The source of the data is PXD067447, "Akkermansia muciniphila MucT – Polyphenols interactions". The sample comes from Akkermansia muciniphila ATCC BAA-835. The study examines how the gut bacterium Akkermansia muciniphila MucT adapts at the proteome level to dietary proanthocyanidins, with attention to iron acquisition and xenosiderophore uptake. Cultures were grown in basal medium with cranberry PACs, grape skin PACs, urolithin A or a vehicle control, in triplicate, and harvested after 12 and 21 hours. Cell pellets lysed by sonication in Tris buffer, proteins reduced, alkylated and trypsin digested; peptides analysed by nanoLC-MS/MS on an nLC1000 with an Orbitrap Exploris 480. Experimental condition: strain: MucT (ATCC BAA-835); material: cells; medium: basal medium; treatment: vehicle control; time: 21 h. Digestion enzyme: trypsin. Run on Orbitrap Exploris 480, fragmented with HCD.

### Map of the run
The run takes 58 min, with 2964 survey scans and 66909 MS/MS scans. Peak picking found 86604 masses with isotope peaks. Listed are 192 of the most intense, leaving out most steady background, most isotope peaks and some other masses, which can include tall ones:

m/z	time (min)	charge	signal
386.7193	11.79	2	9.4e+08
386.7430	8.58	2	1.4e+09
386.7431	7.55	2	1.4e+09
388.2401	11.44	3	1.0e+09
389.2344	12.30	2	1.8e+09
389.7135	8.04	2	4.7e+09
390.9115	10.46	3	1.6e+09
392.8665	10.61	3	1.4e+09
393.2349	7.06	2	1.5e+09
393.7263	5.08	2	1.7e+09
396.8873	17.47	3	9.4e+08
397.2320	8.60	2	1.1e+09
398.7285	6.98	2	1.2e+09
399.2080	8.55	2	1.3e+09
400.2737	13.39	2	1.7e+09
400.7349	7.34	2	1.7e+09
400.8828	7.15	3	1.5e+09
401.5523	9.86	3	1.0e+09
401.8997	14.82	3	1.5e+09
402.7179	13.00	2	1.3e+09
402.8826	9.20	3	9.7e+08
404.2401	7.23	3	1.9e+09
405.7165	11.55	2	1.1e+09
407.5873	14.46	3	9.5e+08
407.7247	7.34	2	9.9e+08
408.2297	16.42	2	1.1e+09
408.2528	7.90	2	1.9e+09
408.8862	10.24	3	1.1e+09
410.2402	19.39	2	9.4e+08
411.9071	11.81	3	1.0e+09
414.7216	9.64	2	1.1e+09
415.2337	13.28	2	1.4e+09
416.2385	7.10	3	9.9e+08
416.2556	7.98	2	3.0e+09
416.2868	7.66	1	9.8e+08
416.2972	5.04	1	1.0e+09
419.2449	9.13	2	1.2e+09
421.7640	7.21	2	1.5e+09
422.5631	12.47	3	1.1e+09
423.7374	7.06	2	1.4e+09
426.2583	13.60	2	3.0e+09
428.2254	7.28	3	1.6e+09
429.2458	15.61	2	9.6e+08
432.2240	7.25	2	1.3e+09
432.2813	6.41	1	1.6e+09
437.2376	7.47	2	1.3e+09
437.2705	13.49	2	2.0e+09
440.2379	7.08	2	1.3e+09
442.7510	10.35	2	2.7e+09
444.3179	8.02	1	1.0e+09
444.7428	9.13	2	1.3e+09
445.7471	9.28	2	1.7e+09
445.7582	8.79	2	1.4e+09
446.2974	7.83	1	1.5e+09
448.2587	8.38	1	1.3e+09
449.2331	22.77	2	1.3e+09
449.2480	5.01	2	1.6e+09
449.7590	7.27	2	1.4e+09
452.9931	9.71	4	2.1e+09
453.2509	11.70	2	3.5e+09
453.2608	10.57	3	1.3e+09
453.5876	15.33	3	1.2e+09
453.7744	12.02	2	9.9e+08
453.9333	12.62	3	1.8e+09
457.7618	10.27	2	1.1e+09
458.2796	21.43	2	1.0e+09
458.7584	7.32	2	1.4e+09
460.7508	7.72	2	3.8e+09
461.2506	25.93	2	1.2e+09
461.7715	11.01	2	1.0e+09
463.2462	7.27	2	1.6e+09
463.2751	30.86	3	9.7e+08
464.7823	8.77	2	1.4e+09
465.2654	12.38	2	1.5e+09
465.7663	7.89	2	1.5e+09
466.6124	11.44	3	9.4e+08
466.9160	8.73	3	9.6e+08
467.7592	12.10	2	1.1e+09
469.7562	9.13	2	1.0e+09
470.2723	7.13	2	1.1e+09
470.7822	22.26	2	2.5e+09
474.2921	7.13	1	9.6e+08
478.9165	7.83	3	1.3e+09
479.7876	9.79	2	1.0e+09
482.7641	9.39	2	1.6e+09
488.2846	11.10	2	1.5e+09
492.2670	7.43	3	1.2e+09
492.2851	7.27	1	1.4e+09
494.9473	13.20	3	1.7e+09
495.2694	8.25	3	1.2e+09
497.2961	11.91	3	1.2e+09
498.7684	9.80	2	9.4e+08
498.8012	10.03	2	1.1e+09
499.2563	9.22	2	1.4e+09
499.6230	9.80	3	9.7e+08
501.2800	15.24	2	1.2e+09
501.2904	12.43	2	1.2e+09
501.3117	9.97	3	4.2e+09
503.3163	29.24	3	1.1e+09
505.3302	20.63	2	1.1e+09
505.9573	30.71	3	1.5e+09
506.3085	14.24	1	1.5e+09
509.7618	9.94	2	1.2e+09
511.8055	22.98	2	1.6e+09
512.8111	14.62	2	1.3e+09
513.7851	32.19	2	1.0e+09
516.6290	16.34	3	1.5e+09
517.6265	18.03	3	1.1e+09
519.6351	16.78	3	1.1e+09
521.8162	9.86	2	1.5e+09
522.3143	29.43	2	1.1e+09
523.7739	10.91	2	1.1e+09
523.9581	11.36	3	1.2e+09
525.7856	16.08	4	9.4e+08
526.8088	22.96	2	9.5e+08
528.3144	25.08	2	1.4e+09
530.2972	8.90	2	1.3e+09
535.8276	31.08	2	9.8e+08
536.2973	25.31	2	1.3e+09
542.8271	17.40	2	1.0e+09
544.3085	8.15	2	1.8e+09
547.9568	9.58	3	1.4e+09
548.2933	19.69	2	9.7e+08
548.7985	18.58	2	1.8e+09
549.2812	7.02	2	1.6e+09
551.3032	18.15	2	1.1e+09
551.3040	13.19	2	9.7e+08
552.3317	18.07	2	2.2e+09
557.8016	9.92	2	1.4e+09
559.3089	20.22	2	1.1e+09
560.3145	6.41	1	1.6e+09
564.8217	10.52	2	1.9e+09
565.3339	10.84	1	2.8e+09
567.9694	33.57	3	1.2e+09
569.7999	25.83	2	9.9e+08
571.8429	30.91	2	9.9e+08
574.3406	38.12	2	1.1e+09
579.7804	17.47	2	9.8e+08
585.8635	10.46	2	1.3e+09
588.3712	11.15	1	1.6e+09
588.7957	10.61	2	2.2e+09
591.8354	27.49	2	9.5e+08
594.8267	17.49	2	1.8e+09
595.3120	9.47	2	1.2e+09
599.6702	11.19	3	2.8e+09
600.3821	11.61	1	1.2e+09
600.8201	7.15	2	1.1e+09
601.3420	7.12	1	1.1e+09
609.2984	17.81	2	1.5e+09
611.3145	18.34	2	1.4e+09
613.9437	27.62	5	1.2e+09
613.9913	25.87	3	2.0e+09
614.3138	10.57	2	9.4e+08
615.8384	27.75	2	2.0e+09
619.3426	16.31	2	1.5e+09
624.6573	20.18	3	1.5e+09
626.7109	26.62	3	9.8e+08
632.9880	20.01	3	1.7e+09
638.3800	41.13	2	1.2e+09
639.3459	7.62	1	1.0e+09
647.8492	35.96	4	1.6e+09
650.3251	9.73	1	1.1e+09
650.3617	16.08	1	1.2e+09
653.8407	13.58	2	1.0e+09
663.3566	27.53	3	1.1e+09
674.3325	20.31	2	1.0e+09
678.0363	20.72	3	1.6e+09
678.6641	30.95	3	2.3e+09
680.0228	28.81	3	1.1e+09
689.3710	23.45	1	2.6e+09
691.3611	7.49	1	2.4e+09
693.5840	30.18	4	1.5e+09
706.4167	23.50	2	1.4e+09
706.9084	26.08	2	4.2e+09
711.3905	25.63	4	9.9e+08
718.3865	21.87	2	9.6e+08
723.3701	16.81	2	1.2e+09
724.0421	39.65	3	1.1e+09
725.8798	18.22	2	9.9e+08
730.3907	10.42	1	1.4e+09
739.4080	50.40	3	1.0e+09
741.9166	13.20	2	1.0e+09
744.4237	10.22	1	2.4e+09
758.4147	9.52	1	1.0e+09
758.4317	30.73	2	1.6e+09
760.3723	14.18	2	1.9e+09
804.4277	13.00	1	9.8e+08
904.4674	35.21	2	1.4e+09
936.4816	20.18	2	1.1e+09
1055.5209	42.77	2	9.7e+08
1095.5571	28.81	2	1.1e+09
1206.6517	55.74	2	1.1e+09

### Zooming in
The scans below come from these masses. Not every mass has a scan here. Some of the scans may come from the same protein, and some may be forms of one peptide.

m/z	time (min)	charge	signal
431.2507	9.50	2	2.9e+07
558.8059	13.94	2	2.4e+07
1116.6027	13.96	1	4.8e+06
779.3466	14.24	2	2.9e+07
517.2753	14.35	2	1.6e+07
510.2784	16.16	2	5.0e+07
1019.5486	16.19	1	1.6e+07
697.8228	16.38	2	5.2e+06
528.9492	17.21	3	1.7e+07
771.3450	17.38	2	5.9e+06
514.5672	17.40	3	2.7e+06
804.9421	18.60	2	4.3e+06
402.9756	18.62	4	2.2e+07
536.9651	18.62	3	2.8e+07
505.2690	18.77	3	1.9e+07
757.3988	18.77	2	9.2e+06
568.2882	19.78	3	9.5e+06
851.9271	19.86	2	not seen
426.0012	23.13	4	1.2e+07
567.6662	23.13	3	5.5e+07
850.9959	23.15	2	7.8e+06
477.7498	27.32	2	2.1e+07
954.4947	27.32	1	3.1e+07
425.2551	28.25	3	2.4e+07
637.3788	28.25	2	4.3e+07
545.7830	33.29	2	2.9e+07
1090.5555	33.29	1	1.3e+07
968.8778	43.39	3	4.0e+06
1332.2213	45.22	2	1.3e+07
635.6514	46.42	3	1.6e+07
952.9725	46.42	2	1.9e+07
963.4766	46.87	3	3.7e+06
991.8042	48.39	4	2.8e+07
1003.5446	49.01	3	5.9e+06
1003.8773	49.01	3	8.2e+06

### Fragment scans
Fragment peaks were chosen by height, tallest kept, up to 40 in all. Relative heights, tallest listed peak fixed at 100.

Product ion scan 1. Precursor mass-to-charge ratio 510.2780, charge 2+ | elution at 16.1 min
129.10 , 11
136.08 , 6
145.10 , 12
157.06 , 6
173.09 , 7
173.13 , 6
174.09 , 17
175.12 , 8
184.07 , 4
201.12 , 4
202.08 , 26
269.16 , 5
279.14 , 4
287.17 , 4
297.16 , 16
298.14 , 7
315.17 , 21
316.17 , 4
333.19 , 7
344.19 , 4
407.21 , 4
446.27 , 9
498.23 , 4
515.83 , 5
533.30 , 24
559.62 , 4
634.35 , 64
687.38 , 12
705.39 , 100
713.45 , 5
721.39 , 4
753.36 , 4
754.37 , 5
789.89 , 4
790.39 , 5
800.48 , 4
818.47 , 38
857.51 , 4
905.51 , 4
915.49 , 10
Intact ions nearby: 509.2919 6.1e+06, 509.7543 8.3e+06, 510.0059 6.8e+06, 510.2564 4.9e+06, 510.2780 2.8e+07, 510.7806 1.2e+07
Annotated peaks:
m/z 175.12: y1
m/z 333.19: y3
m/z 446.27: y4
m/z 533.30: y5
m/z 634.35: y6
m/z 705.39: y7
m/z 818.47: y8
m/z 905.51: y9
m/z 202.08: b2
m/z 315.17: b3
m/z 316.17: y3-NH3
m/z 344.19: y7-H2O^2
m/z 184.07: b2-H2O
m/z 297.16: b3-H2O
m/z 298.14: b3-NH3
m/z 174.09: a2
m/z 287.17: a3
m/z 145.10: int AT-CO
m/z 173.09: int AT
m/z 173.13: int SL-CO
m/z 201.12: int SL
Peptide matches:
  NSLATSISAR | 99%
Source protein: Serine acetyltransferase (Amuc_0527, B2UNZ5)

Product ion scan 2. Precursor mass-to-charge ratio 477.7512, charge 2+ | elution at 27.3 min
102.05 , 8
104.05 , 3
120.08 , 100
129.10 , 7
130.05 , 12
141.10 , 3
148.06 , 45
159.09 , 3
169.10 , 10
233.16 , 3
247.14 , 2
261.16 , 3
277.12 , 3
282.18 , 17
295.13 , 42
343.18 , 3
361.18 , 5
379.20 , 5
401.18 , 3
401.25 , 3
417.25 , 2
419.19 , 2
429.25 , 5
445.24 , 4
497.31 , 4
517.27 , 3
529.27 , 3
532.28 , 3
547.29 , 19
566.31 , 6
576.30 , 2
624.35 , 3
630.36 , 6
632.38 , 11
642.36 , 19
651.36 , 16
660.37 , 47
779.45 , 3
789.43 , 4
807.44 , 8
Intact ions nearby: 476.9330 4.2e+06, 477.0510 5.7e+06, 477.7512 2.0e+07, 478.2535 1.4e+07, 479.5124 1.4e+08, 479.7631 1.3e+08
Annotated peaks:
m/z 148.06: y1
m/z 295.13: y2
m/z 576.30: y5
m/z 379.20: b3
m/z 547.29: b5
m/z 660.37: b6
m/z 807.44: b7
m/z 130.05: y1-H2O
m/z 277.12: y2-H2O
m/z 361.18: b3-H2O
m/z 529.27: b5-H2O
m/z 642.36: b6-H2O
m/z 789.43: b7-H2O
m/z 632.38: a6
m/z 779.45: a7
m/z 141.10: int PA-CO
m/z 169.10: int PA
m/z 282.18: int PAL
m/z 419.19: int SYPA
m/z 429.25: int PALF
m/z 445.24: int YPAL
m/z 102.05: E immonium
m/z 120.08: F immonium
Peptide matches:
  KSYPALFE | 99%
Source protein: Phosphoenolpyruvate-protein phosphotransferase (Amuc_1756, B2UML8)

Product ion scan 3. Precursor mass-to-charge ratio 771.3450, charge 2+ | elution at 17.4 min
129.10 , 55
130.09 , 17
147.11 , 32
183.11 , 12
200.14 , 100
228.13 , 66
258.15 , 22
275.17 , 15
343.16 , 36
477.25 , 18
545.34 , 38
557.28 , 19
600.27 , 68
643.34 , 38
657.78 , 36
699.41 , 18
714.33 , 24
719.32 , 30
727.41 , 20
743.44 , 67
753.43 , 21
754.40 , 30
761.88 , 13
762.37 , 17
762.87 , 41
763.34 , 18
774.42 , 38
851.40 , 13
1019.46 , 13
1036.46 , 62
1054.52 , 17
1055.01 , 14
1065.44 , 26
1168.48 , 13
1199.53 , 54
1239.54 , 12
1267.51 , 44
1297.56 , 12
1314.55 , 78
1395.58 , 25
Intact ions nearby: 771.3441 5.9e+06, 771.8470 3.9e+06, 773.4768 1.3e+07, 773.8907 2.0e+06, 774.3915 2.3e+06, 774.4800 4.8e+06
Annotated peaks:
m/z 147.11: y1
m/z 275.17: y2
m/z 477.25: y4
m/z 851.40: y7
m/z 1036.46: y9
m/z 1199.53: y10
m/z 600.27: y10^2
m/z 1314.55: y11
m/z 657.78: y11^2
m/z 714.33: y12^2
m/z 228.13: b2
m/z 343.16: b3
m/z 1065.44: b9
m/z 1267.51: b11
m/z 1395.58: b12
m/z 129.10: y1-H2O
m/z 130.09: y1-NH3
m/z 258.15: y2-NH3
m/z 200.14: a2
Peptide matches:
  NLDYGQCRDMAQK | 99%
Source protein: Phosphoenolpyruvate-protein phosphotransferase (Amuc_1756, B2UML8)

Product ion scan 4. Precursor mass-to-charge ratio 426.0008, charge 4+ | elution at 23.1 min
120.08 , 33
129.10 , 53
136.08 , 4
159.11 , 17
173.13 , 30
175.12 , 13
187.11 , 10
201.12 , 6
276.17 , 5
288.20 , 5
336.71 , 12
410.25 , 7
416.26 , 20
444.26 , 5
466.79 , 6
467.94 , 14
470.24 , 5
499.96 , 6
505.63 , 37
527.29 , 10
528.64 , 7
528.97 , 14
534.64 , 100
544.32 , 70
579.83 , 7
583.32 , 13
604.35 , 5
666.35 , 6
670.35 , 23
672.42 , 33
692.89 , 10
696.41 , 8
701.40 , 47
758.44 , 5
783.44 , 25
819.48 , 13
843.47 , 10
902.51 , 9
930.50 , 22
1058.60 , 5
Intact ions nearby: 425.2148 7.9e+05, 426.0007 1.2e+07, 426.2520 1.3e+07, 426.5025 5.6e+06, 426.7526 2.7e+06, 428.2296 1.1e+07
Annotated peaks:
m/z 175.12: y1
m/z 288.20: y2
m/z 416.26: y3
m/z 544.32: y4
m/z 672.42: y5
m/z 336.71: y5^2
m/z 819.48: y6
m/z 410.25: y6^2
m/z 466.79: y7^2
m/z 579.83: y9^2
m/z 701.40: y11^2
m/z 467.94: y11^3
m/z 505.63: y12^3
m/z 534.64: y13^3
m/z 187.11: b2
m/z 527.29: y4-NH3
m/z 692.89: y11-NH3^2
m/z 159.11: a2
m/z 173.13: int SL-CO
m/z 201.12: int SL
m/z 276.17: int FK
m/z 444.26: int SLSR
m/z 470.24: int SRPE
m/z 120.08: F immonium
Peptide matches:
  VSLSRPELFKQQLR | 99%
Source protein: Phosphoenolpyruvate-protein phosphotransferase (Amuc_1756, B2UML8)

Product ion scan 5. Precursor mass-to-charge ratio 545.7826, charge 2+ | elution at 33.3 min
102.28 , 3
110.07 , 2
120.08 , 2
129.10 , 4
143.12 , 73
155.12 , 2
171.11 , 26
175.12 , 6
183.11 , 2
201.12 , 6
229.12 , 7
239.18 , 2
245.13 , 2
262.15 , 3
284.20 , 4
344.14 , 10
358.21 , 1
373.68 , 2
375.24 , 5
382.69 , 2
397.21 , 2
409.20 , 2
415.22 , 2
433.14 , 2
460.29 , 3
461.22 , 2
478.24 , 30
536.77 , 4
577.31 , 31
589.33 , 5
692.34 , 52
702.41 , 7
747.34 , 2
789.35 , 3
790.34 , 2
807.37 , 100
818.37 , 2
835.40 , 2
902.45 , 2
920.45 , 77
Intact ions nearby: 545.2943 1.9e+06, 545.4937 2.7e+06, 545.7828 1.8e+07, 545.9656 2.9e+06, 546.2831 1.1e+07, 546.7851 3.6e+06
Annotated peaks:
m/z 175.12: y1
m/z 262.15: y2
m/z 375.24: y3
m/z 478.24: y4
m/z 577.31: y5
m/z 692.34: y6
m/z 807.37: y7
m/z 920.45: y8
m/z 171.11: b2
m/z 284.20: b3
m/z 245.13: y2-NH3
m/z 358.21: y3-NH3
m/z 461.22: y4-NH3
m/z 789.35: y7-H2O
m/z 790.34: y7-NH3
m/z 902.45: y8-H2O
m/z 143.12: a2
m/z 536.77: p-H2O^2
m/z 183.11: int LS-H2O
m/z 201.12: int LS
m/z 229.12: int LD
m/z 344.14: int LDD
m/z 433.14: int DDVC
Peptide matches:
  GILDDVCLSR | 99%
Source protein: Serine acetyltransferase (Amuc_0527, B2UNZ5)

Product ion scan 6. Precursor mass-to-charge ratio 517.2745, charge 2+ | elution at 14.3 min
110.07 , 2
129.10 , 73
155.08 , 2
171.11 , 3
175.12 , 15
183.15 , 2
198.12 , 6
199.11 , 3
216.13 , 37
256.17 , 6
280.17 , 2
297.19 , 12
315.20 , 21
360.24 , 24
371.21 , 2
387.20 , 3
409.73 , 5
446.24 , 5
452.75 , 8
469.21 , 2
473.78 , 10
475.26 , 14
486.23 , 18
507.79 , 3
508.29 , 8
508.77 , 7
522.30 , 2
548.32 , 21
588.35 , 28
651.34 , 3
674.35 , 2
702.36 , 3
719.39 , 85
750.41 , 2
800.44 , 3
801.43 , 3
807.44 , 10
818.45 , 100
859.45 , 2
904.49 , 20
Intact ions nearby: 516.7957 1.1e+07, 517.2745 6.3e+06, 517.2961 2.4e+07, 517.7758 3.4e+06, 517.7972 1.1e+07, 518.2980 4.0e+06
Annotated peaks:
m/z 175.12: y1
m/z 548.32: y4
m/z 371.21: b3
m/z 486.23: b4
m/z 469.21: b4-NH3
Peptide matches:
  RVDDPYLR | 90%
Source protein: Phosphoenolpyruvate-protein phosphotransferase (Amuc_1756, B2UML8)
Probable co-eluting peptide: KPGVEYALR (2+, m/z 516.80): y4 522.30, y5 651.34, b6 674.35, y6 750.41, y7 807.44, y8 904.49

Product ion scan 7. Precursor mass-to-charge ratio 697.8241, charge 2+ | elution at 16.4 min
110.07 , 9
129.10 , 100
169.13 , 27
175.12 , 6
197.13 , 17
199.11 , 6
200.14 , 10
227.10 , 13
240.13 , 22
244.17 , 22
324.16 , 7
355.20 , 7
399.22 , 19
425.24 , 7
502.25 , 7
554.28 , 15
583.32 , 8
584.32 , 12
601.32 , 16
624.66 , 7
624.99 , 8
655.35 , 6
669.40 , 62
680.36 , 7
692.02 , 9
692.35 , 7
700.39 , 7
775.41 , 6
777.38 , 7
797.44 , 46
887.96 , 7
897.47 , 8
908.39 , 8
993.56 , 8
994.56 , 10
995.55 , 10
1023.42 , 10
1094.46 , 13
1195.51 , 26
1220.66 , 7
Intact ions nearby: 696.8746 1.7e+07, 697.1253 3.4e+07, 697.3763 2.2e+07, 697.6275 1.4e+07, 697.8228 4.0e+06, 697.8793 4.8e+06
Annotated peaks:
m/z 175.12: y1
m/z 908.39: y7
m/z 1023.42: y8
m/z 1094.46: y9
m/z 1195.51: y10
m/z 200.14: b2
m/z 355.20: b4-NH3
Peptide matches:
  AKTADMEDVMQR | 90%
Source protein: Phosphoenolpyruvate-protein phosphotransferase (Amuc_1756, B2UML8)
Probable co-eluting peptide: EKGGGVKAQQEPVKEPEPVPVVEEPK (4+, m/z 696.87): y2 244.17, y4 502.25, y5 601.32, y6 700.39, y7 797.44, y9 993.56

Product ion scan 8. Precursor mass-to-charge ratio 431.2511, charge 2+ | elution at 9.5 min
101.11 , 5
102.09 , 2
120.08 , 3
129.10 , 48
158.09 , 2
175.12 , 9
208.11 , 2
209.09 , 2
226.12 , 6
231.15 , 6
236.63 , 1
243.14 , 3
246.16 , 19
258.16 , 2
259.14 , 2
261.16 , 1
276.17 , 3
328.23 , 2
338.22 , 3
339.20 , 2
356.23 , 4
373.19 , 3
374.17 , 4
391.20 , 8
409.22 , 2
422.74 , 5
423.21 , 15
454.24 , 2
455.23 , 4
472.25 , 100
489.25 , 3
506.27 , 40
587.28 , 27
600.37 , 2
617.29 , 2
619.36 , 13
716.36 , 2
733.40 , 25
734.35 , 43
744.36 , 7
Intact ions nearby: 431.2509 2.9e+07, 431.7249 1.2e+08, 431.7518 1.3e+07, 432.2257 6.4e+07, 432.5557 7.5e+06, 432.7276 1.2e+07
Annotated peaks:
m/z 175.12: y1
m/z 246.16: y2
m/z 409.22: y3
m/z 506.27: y4
m/z 619.36: y5
m/z 733.40: y6
m/z 243.14: b2
m/z 356.23: b3
m/z 158.09: y1-NH3
m/z 489.25: y4-NH3
m/z 226.12: b2-NH3
m/z 338.22: b3-H2O
m/z 339.20: b3-NH3
m/z 101.11: a1
m/z 328.23: a3
m/z 422.74: p-NH3^2
Peptide matches:
  KNIPYAR | 99%
Source protein: Phosphoenolpyruvate-protein phosphotransferase (Amuc_1756, B2UML8)
Probable co-eluting peptide: KFDPEAR (2+, m/z 431.72): b2 276.17, b3 391.20, y4 472.25, y5 587.28, b5 617.29, y6 734.35

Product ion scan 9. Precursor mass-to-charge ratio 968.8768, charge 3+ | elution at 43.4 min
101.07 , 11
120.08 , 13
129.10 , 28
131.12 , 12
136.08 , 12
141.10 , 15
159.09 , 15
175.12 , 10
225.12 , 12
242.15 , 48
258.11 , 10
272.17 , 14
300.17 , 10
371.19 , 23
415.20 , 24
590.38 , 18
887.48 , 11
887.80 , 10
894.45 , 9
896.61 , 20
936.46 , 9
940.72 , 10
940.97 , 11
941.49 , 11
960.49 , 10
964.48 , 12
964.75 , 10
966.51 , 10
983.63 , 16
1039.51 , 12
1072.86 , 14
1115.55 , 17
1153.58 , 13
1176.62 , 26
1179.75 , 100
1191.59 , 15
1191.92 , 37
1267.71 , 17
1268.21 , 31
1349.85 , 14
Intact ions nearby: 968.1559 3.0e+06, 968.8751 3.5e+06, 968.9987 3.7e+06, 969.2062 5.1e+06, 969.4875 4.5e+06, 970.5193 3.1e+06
Annotated peaks:
m/z 983.63: y10
m/z 1179.75: y12
m/z 590.38: y12^2
m/z 1349.85: y14
m/z 1267.71: y24^2
m/z 242.15: b2
m/z 371.19: b3
m/z 129.10: y1-H2O
m/z 225.12: b2-NH3
m/z 101.07: Q immonium
m/z 159.09: W immonium
m/z 1268.21: y24^2 isotope
Peptide matches:
  IQEPISTEETWLQGIPVSPGIALGKIK | 60%
Source protein: Phosphoenolpyruvate-protein phosphotransferase (Amuc_1756, B2UML8), if the peptide is right

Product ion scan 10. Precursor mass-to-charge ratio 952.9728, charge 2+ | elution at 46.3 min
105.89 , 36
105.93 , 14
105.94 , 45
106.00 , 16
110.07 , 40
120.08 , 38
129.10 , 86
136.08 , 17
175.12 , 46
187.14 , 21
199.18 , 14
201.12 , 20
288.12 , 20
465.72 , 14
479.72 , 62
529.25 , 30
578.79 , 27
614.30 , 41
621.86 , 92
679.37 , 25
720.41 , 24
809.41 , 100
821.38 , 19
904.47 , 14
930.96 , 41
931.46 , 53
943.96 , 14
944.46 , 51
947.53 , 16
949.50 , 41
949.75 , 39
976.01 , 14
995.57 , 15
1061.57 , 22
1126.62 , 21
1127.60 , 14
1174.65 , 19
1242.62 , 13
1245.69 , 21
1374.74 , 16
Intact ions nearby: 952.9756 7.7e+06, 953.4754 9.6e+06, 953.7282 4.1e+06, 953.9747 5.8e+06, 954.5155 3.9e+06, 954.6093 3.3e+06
Annotated peaks:
m/z 175.12: y1
m/z 621.86: y10^2
m/z 679.37: y11^2
m/z 809.41: y13^2
m/z 288.12: b3
m/z 995.57: y8-NH3
m/z 1126.62: y9-NH3
m/z 943.96: p-H2O^2
m/z 944.46: p-NH3^2
Peptide matches:
  TADMEDVMQRVINNLR | 90%
Source protein: Phosphoenolpyruvate-protein phosphotransferase (Amuc_1756, B2UML8)

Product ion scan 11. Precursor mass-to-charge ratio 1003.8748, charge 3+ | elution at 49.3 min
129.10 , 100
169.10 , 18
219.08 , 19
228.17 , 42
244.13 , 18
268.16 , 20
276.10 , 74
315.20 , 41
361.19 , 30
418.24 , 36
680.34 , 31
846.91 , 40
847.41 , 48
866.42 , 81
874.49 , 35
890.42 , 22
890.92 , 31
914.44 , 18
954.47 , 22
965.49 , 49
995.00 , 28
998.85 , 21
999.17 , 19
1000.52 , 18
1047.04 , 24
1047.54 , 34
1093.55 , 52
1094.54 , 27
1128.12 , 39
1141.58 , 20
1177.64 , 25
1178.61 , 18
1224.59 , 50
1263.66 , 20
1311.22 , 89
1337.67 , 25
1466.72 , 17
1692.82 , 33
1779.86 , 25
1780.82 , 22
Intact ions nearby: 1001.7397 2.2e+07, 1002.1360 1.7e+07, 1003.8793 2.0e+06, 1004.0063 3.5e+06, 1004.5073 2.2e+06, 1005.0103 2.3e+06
Annotated peaks: none
Peptide matches: unassigned

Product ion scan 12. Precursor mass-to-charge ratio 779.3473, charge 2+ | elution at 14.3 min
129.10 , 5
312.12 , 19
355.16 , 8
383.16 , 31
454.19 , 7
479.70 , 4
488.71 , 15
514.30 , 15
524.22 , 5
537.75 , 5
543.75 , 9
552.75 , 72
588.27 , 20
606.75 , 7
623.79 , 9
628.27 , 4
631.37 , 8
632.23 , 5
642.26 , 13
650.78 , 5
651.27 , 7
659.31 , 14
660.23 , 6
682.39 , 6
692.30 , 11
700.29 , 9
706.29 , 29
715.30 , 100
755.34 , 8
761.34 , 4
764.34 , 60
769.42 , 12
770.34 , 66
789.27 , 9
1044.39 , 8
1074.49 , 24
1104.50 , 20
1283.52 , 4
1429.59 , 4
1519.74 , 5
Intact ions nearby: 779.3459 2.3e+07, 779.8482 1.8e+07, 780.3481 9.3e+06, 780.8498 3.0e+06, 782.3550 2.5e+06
Annotated peaks:
m/z 606.75: b10^2
m/z 1283.52: b11
m/z 642.26: b11^2
m/z 706.29: b12^2
m/z 129.10: y1-H2O
m/z 524.22: b9-H2O^2
m/z 770.34: p-H2O^2
Peptide matches:
  NLDYGQCRDM[Oxidation]AQK | 80%
Source protein: Phosphoenolpyruvate-protein phosphotransferase (Amuc_1756, B2UML8), if the peptide is right

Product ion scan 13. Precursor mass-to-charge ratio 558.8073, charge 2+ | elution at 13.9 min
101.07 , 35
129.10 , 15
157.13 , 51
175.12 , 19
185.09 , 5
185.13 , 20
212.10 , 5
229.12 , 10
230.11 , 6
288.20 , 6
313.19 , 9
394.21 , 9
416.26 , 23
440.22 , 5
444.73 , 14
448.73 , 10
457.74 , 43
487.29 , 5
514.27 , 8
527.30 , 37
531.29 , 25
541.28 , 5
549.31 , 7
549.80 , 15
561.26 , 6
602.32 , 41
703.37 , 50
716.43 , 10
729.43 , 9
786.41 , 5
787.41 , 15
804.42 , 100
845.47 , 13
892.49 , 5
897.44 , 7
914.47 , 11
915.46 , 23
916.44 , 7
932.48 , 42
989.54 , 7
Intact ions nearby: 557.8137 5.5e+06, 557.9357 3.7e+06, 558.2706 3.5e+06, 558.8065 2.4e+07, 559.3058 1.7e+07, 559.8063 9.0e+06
Annotated peaks:
m/z 175.12: y1
m/z 288.20: y2
m/z 416.26: y3
m/z 531.29: y4
m/z 602.32: y5
m/z 703.37: y6
m/z 804.42: y7
m/z 932.48: y8
m/z 185.13: b2
m/z 313.19: b3
m/z 786.41: y7-H2O
m/z 914.47: y8-H2O
m/z 915.46: y8-NH3
m/z 457.74: y8-H2O^2
m/z 157.13: a2
m/z 549.80: p-H2O^2
m/z 212.10: int QT-H2O
m/z 230.11: int QT
m/z 101.07: Q immonium
Peptide matches:
  ALQTTADQIR | 99%
Source protein: Phosphoenolpyruvate-protein phosphotransferase (Amuc_1756, B2UML8)

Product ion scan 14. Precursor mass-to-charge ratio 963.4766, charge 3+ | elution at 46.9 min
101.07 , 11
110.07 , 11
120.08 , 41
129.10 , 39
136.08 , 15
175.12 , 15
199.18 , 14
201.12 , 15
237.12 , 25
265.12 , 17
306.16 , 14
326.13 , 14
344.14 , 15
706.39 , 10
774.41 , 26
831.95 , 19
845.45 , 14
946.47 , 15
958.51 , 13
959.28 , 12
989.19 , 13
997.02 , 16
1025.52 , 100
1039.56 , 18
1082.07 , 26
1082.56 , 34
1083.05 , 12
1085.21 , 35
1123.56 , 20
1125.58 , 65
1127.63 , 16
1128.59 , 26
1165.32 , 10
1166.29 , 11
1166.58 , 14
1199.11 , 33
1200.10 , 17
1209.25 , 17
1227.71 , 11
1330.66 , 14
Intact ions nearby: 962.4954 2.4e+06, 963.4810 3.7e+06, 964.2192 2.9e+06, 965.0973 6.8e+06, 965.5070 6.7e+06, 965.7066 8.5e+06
Annotated peaks:
m/z 175.12: y1
m/z 831.95: y14^2
m/z 997.02: y17^2
m/z 1025.52: y18^2
m/z 1082.07: y19^2
m/z 1125.58: y20^2
m/z 1199.11: y21^2
m/z 344.14: b3
m/z 1039.56: y9-NH3
m/z 326.13: b3-H2O
m/z 201.12: a2
m/z 237.12: int YT-CO
m/z 265.12: int YT
m/z 101.07: Q immonium
m/z 120.08: F immonium
m/z 136.08: Y immonium
Peptide matches:
  EVDFFSIGTNDLTQYTIAVDRVNNR via the M+1 peak | 90%
Source protein: Phosphoenolpyruvate-protein phosphotransferase (Amuc_1756, B2UML8)

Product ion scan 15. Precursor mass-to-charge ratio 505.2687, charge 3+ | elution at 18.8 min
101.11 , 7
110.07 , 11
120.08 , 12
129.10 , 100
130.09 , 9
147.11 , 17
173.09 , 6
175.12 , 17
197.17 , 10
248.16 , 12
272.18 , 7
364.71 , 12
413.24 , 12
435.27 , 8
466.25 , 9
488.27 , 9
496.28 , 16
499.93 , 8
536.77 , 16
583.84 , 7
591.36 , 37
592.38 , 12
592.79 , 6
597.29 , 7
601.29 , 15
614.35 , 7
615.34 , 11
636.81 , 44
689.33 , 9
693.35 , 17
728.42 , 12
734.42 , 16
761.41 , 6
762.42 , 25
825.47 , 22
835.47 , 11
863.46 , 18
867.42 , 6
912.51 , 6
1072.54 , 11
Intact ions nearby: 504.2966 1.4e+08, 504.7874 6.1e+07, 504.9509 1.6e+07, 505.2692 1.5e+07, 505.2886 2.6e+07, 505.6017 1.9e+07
Annotated peaks:
m/z 175.12: y1
m/z 435.27: y3
m/z 591.36: y5
m/z 728.42: y6
m/z 364.71: y6^2
m/z 825.47: y7
m/z 413.24: y7^2
m/z 912.51: y8
m/z 1072.54: y10
m/z 536.77: y10^2
m/z 601.29: y11^2
m/z 636.81: y12^2
m/z 693.35: y13^2
m/z 689.33: b7
m/z 101.11: a1
m/z 110.07: H immonium
m/z 120.08: F immonium
Peptide matches:
  KLAEGCSPHGVIFR | 99%
Source protein: Phosphoenolpyruvate-protein phosphotransferase (Amuc_1756, B2UML8)

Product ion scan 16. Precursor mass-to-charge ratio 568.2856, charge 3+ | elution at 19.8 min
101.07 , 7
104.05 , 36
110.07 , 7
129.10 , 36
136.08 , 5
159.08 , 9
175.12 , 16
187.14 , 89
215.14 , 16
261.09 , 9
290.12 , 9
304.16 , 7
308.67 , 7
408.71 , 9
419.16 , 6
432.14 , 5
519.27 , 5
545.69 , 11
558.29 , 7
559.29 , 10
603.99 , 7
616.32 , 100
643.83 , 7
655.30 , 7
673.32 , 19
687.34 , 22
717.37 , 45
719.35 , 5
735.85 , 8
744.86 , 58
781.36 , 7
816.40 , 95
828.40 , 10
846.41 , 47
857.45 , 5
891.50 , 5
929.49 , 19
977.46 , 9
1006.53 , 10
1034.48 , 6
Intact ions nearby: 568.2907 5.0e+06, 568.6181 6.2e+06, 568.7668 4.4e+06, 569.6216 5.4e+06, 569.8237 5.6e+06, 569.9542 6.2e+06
Annotated peaks:
m/z 175.12: y1
m/z 719.35: y5
m/z 816.40: y6
m/z 408.71: y6^2
m/z 929.49: y7
m/z 643.83: y11^2
m/z 687.34: y12^2
m/z 744.86: y13^2
m/z 215.14: b2
m/z 735.85: y13-H2O^2
m/z 187.14: a2
m/z 101.07: Q immonium
Peptide matches:
  TLDSGGDKLPC[Propionamide]EQLR | 70%
Source protein: Phosphoenolpyruvate-protein phosphotransferase (Amuc_1756, B2UML8), if the peptide is right

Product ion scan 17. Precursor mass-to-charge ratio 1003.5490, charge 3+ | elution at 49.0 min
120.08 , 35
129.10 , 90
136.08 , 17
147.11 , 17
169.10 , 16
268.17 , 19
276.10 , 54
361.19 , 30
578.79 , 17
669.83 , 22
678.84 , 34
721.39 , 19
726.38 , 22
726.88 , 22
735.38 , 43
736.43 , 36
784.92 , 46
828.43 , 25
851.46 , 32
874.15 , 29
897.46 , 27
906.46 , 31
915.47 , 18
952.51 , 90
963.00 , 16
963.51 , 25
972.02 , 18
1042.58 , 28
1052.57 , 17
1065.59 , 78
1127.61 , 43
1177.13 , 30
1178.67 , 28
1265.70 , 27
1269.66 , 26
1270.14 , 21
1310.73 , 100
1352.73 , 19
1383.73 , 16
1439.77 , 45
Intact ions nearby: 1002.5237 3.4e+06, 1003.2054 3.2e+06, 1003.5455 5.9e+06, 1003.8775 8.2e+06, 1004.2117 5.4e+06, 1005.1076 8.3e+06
Annotated peaks:
m/z 147.11: y1
m/z 963.51: y9
m/z 1127.61: y21^2
m/z 1177.13: y22^2
m/z 1310.73: y25^2
m/z 276.10: b3
m/z 1352.73: b14
m/z 129.10: y1-H2O
m/z 268.17: int GIP
m/z 136.08: Y immonium
Peptide matches:
  SMGIPAVVGLDQALLKVESHSPAILDGYK | 90%
Source protein: Phosphoenolpyruvate-protein phosphotransferase (Amuc_1756, B2UML8)
Probable co-eluting peptide: LKDLGDVYHDISLVSSSLLTDSKFGGLK (3+, m/z 1003.21): y7 736.43, y8 851.46, y9 952.51, y10 1065.59, y11 1178.67, y12 1265.70, y14 1439.77

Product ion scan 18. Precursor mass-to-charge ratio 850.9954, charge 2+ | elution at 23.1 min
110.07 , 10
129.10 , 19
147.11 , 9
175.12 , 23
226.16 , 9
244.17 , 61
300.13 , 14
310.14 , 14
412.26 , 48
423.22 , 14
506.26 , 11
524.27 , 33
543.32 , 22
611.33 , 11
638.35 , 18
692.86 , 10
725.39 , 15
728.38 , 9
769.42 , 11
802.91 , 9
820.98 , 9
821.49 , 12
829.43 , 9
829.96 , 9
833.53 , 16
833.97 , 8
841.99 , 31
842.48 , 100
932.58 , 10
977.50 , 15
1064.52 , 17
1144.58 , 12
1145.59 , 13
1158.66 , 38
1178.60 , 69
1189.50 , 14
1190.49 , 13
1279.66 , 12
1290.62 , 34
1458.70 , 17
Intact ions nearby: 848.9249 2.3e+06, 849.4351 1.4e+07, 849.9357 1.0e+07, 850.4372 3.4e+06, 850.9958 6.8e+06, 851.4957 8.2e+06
Annotated peaks:
m/z 175.12: y1
m/z 932.58: y7
m/z 1158.66: y9
m/z 543.32: b5
m/z 769.42: b7
m/z 841.99: p-H2O^2
m/z 842.48: p-NH3^2
Peptide matches:
  VSLSRPELFKQQLR | 60%
Source protein: Phosphoenolpyruvate-protein phosphotransferase (Amuc_1756, B2UML8), if the peptide is right

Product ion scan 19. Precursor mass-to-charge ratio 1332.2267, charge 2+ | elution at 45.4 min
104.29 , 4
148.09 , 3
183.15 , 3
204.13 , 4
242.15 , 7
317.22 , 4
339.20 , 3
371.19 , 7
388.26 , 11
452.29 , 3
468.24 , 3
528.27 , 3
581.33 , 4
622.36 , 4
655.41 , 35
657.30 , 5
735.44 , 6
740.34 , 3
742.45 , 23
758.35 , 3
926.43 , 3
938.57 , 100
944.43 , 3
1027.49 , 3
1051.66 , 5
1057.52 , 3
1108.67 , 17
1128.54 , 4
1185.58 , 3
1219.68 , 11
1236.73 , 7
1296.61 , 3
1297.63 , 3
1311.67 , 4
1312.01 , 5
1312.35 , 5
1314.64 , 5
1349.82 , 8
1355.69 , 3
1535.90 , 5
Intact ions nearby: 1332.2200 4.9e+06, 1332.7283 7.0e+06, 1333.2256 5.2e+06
Annotated peaks:
m/z 204.13: y2
m/z 317.22: y3
m/z 388.26: y4
m/z 655.41: y7
m/z 742.45: y8
m/z 938.57: y10
m/z 1051.66: y11
m/z 1108.67: y12
m/z 1236.73: y13
m/z 1349.82: y14
m/z 1535.90: y15
m/z 242.15: b2
m/z 371.19: b3
m/z 468.24: b4
m/z 581.33: b5
m/z 1027.49: b9
m/z 1128.54: b10
m/z 1296.61: b11-H2O
m/z 339.20: int PGIA
m/z 452.29: int PGIAL
m/z 528.27: int PISTE
Peptide matches:
  IQEPISTEETWLQGIPVSPGIALGK | 99%
Source protein: Phosphoenolpyruvate-protein phosphotransferase (Amuc_1756, B2UML8)

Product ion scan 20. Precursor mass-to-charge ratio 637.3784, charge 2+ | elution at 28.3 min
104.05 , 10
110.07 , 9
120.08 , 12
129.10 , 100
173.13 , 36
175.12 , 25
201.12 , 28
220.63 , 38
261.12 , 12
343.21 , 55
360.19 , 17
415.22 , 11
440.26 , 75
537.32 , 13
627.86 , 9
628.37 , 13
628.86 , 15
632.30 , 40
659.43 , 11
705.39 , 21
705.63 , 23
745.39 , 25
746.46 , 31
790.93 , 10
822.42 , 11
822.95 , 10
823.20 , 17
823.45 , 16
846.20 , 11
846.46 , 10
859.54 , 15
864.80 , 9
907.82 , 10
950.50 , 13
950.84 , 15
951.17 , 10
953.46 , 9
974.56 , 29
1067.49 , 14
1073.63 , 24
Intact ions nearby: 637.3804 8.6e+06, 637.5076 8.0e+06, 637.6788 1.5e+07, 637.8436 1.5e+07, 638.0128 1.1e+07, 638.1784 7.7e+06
Annotated peaks:
m/z 659.43: y6
m/z 746.46: y7
m/z 859.54: y8
m/z 974.56: y9
m/z 1073.63: y10
m/z 537.32: y10^2
m/z 201.12: b2
m/z 415.22: b4
m/z 129.10: y1-H2O
m/z 173.13: a2
m/z 628.37: p-H2O^2
m/z 628.86: p-NH3^2
Peptide matches:
  SIVDLSTALARK | 90%
Source protein: Phosphoenolpyruvate-protein phosphotransferase (Amuc_1756, B2UML8)

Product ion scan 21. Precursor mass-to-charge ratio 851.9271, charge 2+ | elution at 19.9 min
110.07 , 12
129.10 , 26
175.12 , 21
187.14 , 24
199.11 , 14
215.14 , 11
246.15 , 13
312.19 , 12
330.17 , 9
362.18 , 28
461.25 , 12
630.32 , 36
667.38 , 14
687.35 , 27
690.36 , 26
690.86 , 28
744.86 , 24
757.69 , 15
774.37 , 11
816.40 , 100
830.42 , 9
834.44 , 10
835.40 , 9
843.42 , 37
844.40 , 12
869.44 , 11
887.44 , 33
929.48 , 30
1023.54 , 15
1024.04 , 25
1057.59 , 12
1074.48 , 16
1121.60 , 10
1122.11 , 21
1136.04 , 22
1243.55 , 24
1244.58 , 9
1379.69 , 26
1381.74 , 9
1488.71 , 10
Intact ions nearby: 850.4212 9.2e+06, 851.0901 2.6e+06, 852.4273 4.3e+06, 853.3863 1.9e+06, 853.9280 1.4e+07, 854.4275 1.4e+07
Annotated peaks:
m/z 175.12: y1
m/z 816.40: y6
m/z 929.48: y7
m/z 1057.59: y8
m/z 687.35: y12^2
m/z 1488.71: y13
m/z 744.86: y13^2
m/z 215.14: b2
m/z 330.17: b3
m/z 774.37: b8
m/z 887.44: b9
m/z 869.44: b9-H2O
m/z 187.14: a2
m/z 843.42: p-NH3^2
Peptide matches:
  TLDSGGDKLPC[Propionamide]EQLR | 35%
Source protein: Phosphoenolpyruvate-protein phosphotransferase (Amuc_1756, B2UML8), if the peptide is right

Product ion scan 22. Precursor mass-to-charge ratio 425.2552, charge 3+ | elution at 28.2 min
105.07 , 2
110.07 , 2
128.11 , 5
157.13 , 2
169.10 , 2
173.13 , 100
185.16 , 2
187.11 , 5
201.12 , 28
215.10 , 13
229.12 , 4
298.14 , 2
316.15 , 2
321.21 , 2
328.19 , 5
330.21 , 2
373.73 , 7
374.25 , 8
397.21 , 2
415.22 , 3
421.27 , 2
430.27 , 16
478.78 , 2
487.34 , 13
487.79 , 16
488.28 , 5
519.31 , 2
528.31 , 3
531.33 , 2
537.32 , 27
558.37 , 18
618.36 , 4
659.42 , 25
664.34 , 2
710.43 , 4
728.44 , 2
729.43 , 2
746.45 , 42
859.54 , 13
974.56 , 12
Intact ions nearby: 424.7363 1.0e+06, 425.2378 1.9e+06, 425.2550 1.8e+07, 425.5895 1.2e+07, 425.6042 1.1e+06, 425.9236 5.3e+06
Same neutral mass as scan 20, in a different charge state and at about the same time. Recurring here: that scan's b2, b4, y6, y7, y8, y9 and y10^2.
Annotated peaks:
m/z 374.25: y3
m/z 487.34: y4
m/z 558.37: y5
m/z 659.42: y6
m/z 330.21: y6^2
m/z 746.45: y7
m/z 373.73: y7^2
m/z 859.54: y8
m/z 430.27: y8^2
m/z 974.56: y9
m/z 487.79: y9^2
m/z 537.32: y10^2
m/z 201.12: b2
m/z 415.22: b4
m/z 321.21: y6-H2O^2
m/z 728.44: y7-H2O
m/z 729.43: y7-NH3
m/z 421.27: y8-H2O^2
m/z 478.78: y9-H2O^2
m/z 397.21: b4-H2O
m/z 173.13: a2
m/z 187.11: int VD-CO
m/z 215.10: int VD
m/z 229.12: int DL
m/z 298.14: int DLS-H2O
m/z 316.15: int DLS
m/z 328.19: int IVD
Peptide matches:
  SIVDLSTALARK | 99%
Source protein: Phosphoenolpyruvate-protein phosphotransferase (Amuc_1756, B2UML8)

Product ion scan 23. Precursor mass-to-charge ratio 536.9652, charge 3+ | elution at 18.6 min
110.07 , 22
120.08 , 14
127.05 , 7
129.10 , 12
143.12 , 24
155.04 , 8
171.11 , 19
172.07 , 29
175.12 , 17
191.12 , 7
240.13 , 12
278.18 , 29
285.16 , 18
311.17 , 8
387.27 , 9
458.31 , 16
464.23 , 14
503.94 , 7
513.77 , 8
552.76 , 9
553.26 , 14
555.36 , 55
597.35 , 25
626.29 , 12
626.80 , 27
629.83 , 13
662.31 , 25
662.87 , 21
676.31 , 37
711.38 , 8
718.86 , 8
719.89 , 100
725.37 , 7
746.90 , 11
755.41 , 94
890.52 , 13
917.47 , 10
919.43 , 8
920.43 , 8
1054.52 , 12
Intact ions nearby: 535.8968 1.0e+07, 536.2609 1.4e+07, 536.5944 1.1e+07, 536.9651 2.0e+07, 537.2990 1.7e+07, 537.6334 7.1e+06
Annotated peaks:
m/z 175.12: y1
m/z 387.27: y3
m/z 458.31: y4
m/z 555.36: y5
m/z 278.18: y5^2
m/z 890.52: y8
m/z 597.35: y10^2
m/z 662.87: y11^2
m/z 719.89: y12^2
m/z 755.41: y13^2
m/z 503.94: y13^3
m/z 171.11: b2
m/z 285.16: b3
m/z 917.47: b8
m/z 1054.52: b9
m/z 711.38: y12-NH3^2
m/z 746.90: y13-NH3^2
m/z 143.12: a2
m/z 110.07: H immonium
m/z 120.08: F immonium
Peptide matches:
  VANMFRPTHPAVIR | 99%
Source protein: Phosphoenolpyruvate-protein phosphotransferase (Amuc_1756, B2UML8)

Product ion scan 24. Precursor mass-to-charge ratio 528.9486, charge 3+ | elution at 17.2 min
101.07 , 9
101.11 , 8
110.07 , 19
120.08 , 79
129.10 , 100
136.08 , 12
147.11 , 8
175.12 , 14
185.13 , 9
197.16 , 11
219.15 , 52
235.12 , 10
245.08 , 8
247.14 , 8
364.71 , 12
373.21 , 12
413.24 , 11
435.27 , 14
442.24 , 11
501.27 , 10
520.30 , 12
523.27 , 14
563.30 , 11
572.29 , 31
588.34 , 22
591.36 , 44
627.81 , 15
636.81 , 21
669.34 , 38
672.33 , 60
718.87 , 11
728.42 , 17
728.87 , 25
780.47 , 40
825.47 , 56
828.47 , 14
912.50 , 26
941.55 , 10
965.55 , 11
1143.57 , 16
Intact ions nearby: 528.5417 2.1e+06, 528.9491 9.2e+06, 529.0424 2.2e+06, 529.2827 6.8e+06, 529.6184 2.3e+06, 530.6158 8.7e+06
Against scan 15, the neutral mass is about 71.04 Da heavier. Recurring here: scan 15's y1, y3, y5, y6, y6^2, y7, y7^2 and y8. Moved by the same mass, divided by the ion's charge: that scan's y10 to 1143.57, y10^2 to 572.29, y11^2 to 636.81, y12^2 to 672.33, y13^2 to 728.87.
Annotated peaks:
m/z 175.12: y1
m/z 435.27: y3
m/z 591.36: y5
m/z 728.42: y6
m/z 364.71: y6^2
m/z 825.47: y7
m/z 413.24: y7^2
m/z 912.50: y8
m/z 1143.57: y10
m/z 572.29: y10^2
m/z 636.81: y11^2
m/z 672.33: y12^2
m/z 728.87: y13^2
m/z 627.81: y11-H2O^2
m/z 101.11: a1
m/z 523.27: p-NH3^3
m/z 185.13: int LA
m/z 235.12: int PH
m/z 110.07: H immonium
m/z 120.08: F immonium
Peptide matches:
  KLAEGC[Propionamide]SPHGVIFR | 75%
Source protein: Phosphoenolpyruvate-protein phosphotransferase (Amuc_1756, B2UML8), if the peptide is right

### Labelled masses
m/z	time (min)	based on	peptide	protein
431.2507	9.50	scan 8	KNIPYAR	Phosphoenolpyruvate-protein phosphotransferase (B2UML8)
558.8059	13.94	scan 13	ALQTTADQIR	Phosphoenolpyruvate-protein phosphotransferase (B2UML8)
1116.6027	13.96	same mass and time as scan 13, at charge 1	ALQTTADQIR	Phosphoenolpyruvate-protein phosphotransferase (B2UML8)
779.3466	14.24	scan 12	NLDYGQCRDM[Oxidation]AQK (uncertain)	Phosphoenolpyruvate-protein phosphotransferase (B2UML8), if the peptide is right
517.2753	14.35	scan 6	RVDDPYLR	Phosphoenolpyruvate-protein phosphotransferase (B2UML8)
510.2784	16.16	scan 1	NSLATSISAR	Serine acetyltransferase (B2UNZ5)
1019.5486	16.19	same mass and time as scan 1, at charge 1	NSLATSISAR	Serine acetyltransferase (B2UNZ5)
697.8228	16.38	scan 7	AKTADMEDVMQR	Phosphoenolpyruvate-protein phosphotransferase (B2UML8)
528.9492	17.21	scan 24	KLAEGC[Propionamide]SPHGVIFR (uncertain)	Phosphoenolpyruvate-protein phosphotransferase (B2UML8), if the peptide is right
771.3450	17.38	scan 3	NLDYGQCRDMAQK	Phosphoenolpyruvate-protein phosphotransferase (B2UML8)
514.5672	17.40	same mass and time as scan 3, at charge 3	NLDYGQCRDMAQK	Phosphoenolpyruvate-protein phosphotransferase (B2UML8)
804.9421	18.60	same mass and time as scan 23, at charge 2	VANMFRPTHPAVIR	Phosphoenolpyruvate-protein phosphotransferase (B2UML8)
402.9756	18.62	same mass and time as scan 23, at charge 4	VANMFRPTHPAVIR	Phosphoenolpyruvate-protein phosphotransferase (B2UML8)
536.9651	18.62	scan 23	VANMFRPTHPAVIR	Phosphoenolpyruvate-protein phosphotransferase (B2UML8)
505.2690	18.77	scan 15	KLAEGCSPHGVIFR	Phosphoenolpyruvate-protein phosphotransferase (B2UML8)
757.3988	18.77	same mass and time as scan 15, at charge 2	KLAEGCSPHGVIFR	Phosphoenolpyruvate-protein phosphotransferase (B2UML8)
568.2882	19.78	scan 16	TLDSGGDKLPC[Propionamide]EQLR (uncertain)	Phosphoenolpyruvate-protein phosphotransferase (B2UML8), if the peptide is right
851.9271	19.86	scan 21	TLDSGGDKLPC[Propionamide]EQLR (only a guess)	Phosphoenolpyruvate-protein phosphotransferase (B2UML8), if the peptide is right
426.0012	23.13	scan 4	VSLSRPELFKQQLR	Phosphoenolpyruvate-protein phosphotransferase (B2UML8)
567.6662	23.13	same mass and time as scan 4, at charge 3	VSLSRPELFKQQLR	Phosphoenolpyruvate-protein phosphotransferase (B2UML8)
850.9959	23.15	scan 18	VSLSRPELFKQQLR (uncertain)	Phosphoenolpyruvate-protein phosphotransferase (B2UML8), if the peptide is right
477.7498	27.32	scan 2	KSYPALFE	Phosphoenolpyruvate-protein phosphotransferase (B2UML8)
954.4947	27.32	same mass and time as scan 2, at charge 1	KSYPALFE	Phosphoenolpyruvate-protein phosphotransferase (B2UML8)
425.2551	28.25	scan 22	SIVDLSTALARK	Phosphoenolpyruvate-protein phosphotransferase (B2UML8)
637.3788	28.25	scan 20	SIVDLSTALARK	Phosphoenolpyruvate-protein phosphotransferase (B2UML8)
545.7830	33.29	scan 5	GILDDVCLSR	Serine acetyltransferase (B2UNZ5)
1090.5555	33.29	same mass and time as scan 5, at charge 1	GILDDVCLSR	Serine acetyltransferase (B2UNZ5)
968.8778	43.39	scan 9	IQEPISTEETWLQGIPVSPGIALGKIK (uncertain)	Phosphoenolpyruvate-protein phosphotransferase (B2UML8), if the peptide is right
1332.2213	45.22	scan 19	IQEPISTEETWLQGIPVSPGIALGK	Phosphoenolpyruvate-protein phosphotransferase (B2UML8)
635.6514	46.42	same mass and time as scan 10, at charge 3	TADMEDVMQRVINNLR	Phosphoenolpyruvate-protein phosphotransferase (B2UML8)
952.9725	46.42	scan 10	TADMEDVMQRVINNLR	Phosphoenolpyruvate-protein phosphotransferase (B2UML8)
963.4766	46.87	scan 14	EVDFFSIGTNDLTQYTIAVDRVNNR via the M+1 peak	Phosphoenolpyruvate-protein phosphotransferase (B2UML8)
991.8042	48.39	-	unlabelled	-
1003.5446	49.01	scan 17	SMGIPAVVGLDQALLKVESHSPAILDGYK	Phosphoenolpyruvate-protein phosphotransferase (B2UML8)
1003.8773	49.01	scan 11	unlabelled	-

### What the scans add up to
- Scans 1 and 5: 2 peptides of Serine acetyltransferase (Amuc_0527, B2UNZ5). These scans cover residues 55-74 of its 288 residues.
- Scans 2, 3, 4, 6, 7, 8, 10, 13, 14, 15, 17, 19, 20, 22 and 23: 14 peptides of Phosphoenolpyruvate-protein phosphotransferase (Amuc_1756, B2UML8). These scans cover residues 2-26, 57-66, 128-153, 208-236, 332-345, 375-388, 430-436, 459-497, 553-565 and 574-592 of its 592 residues. Scans 9, 12, 16, 18, 21 and 24 may belong here too.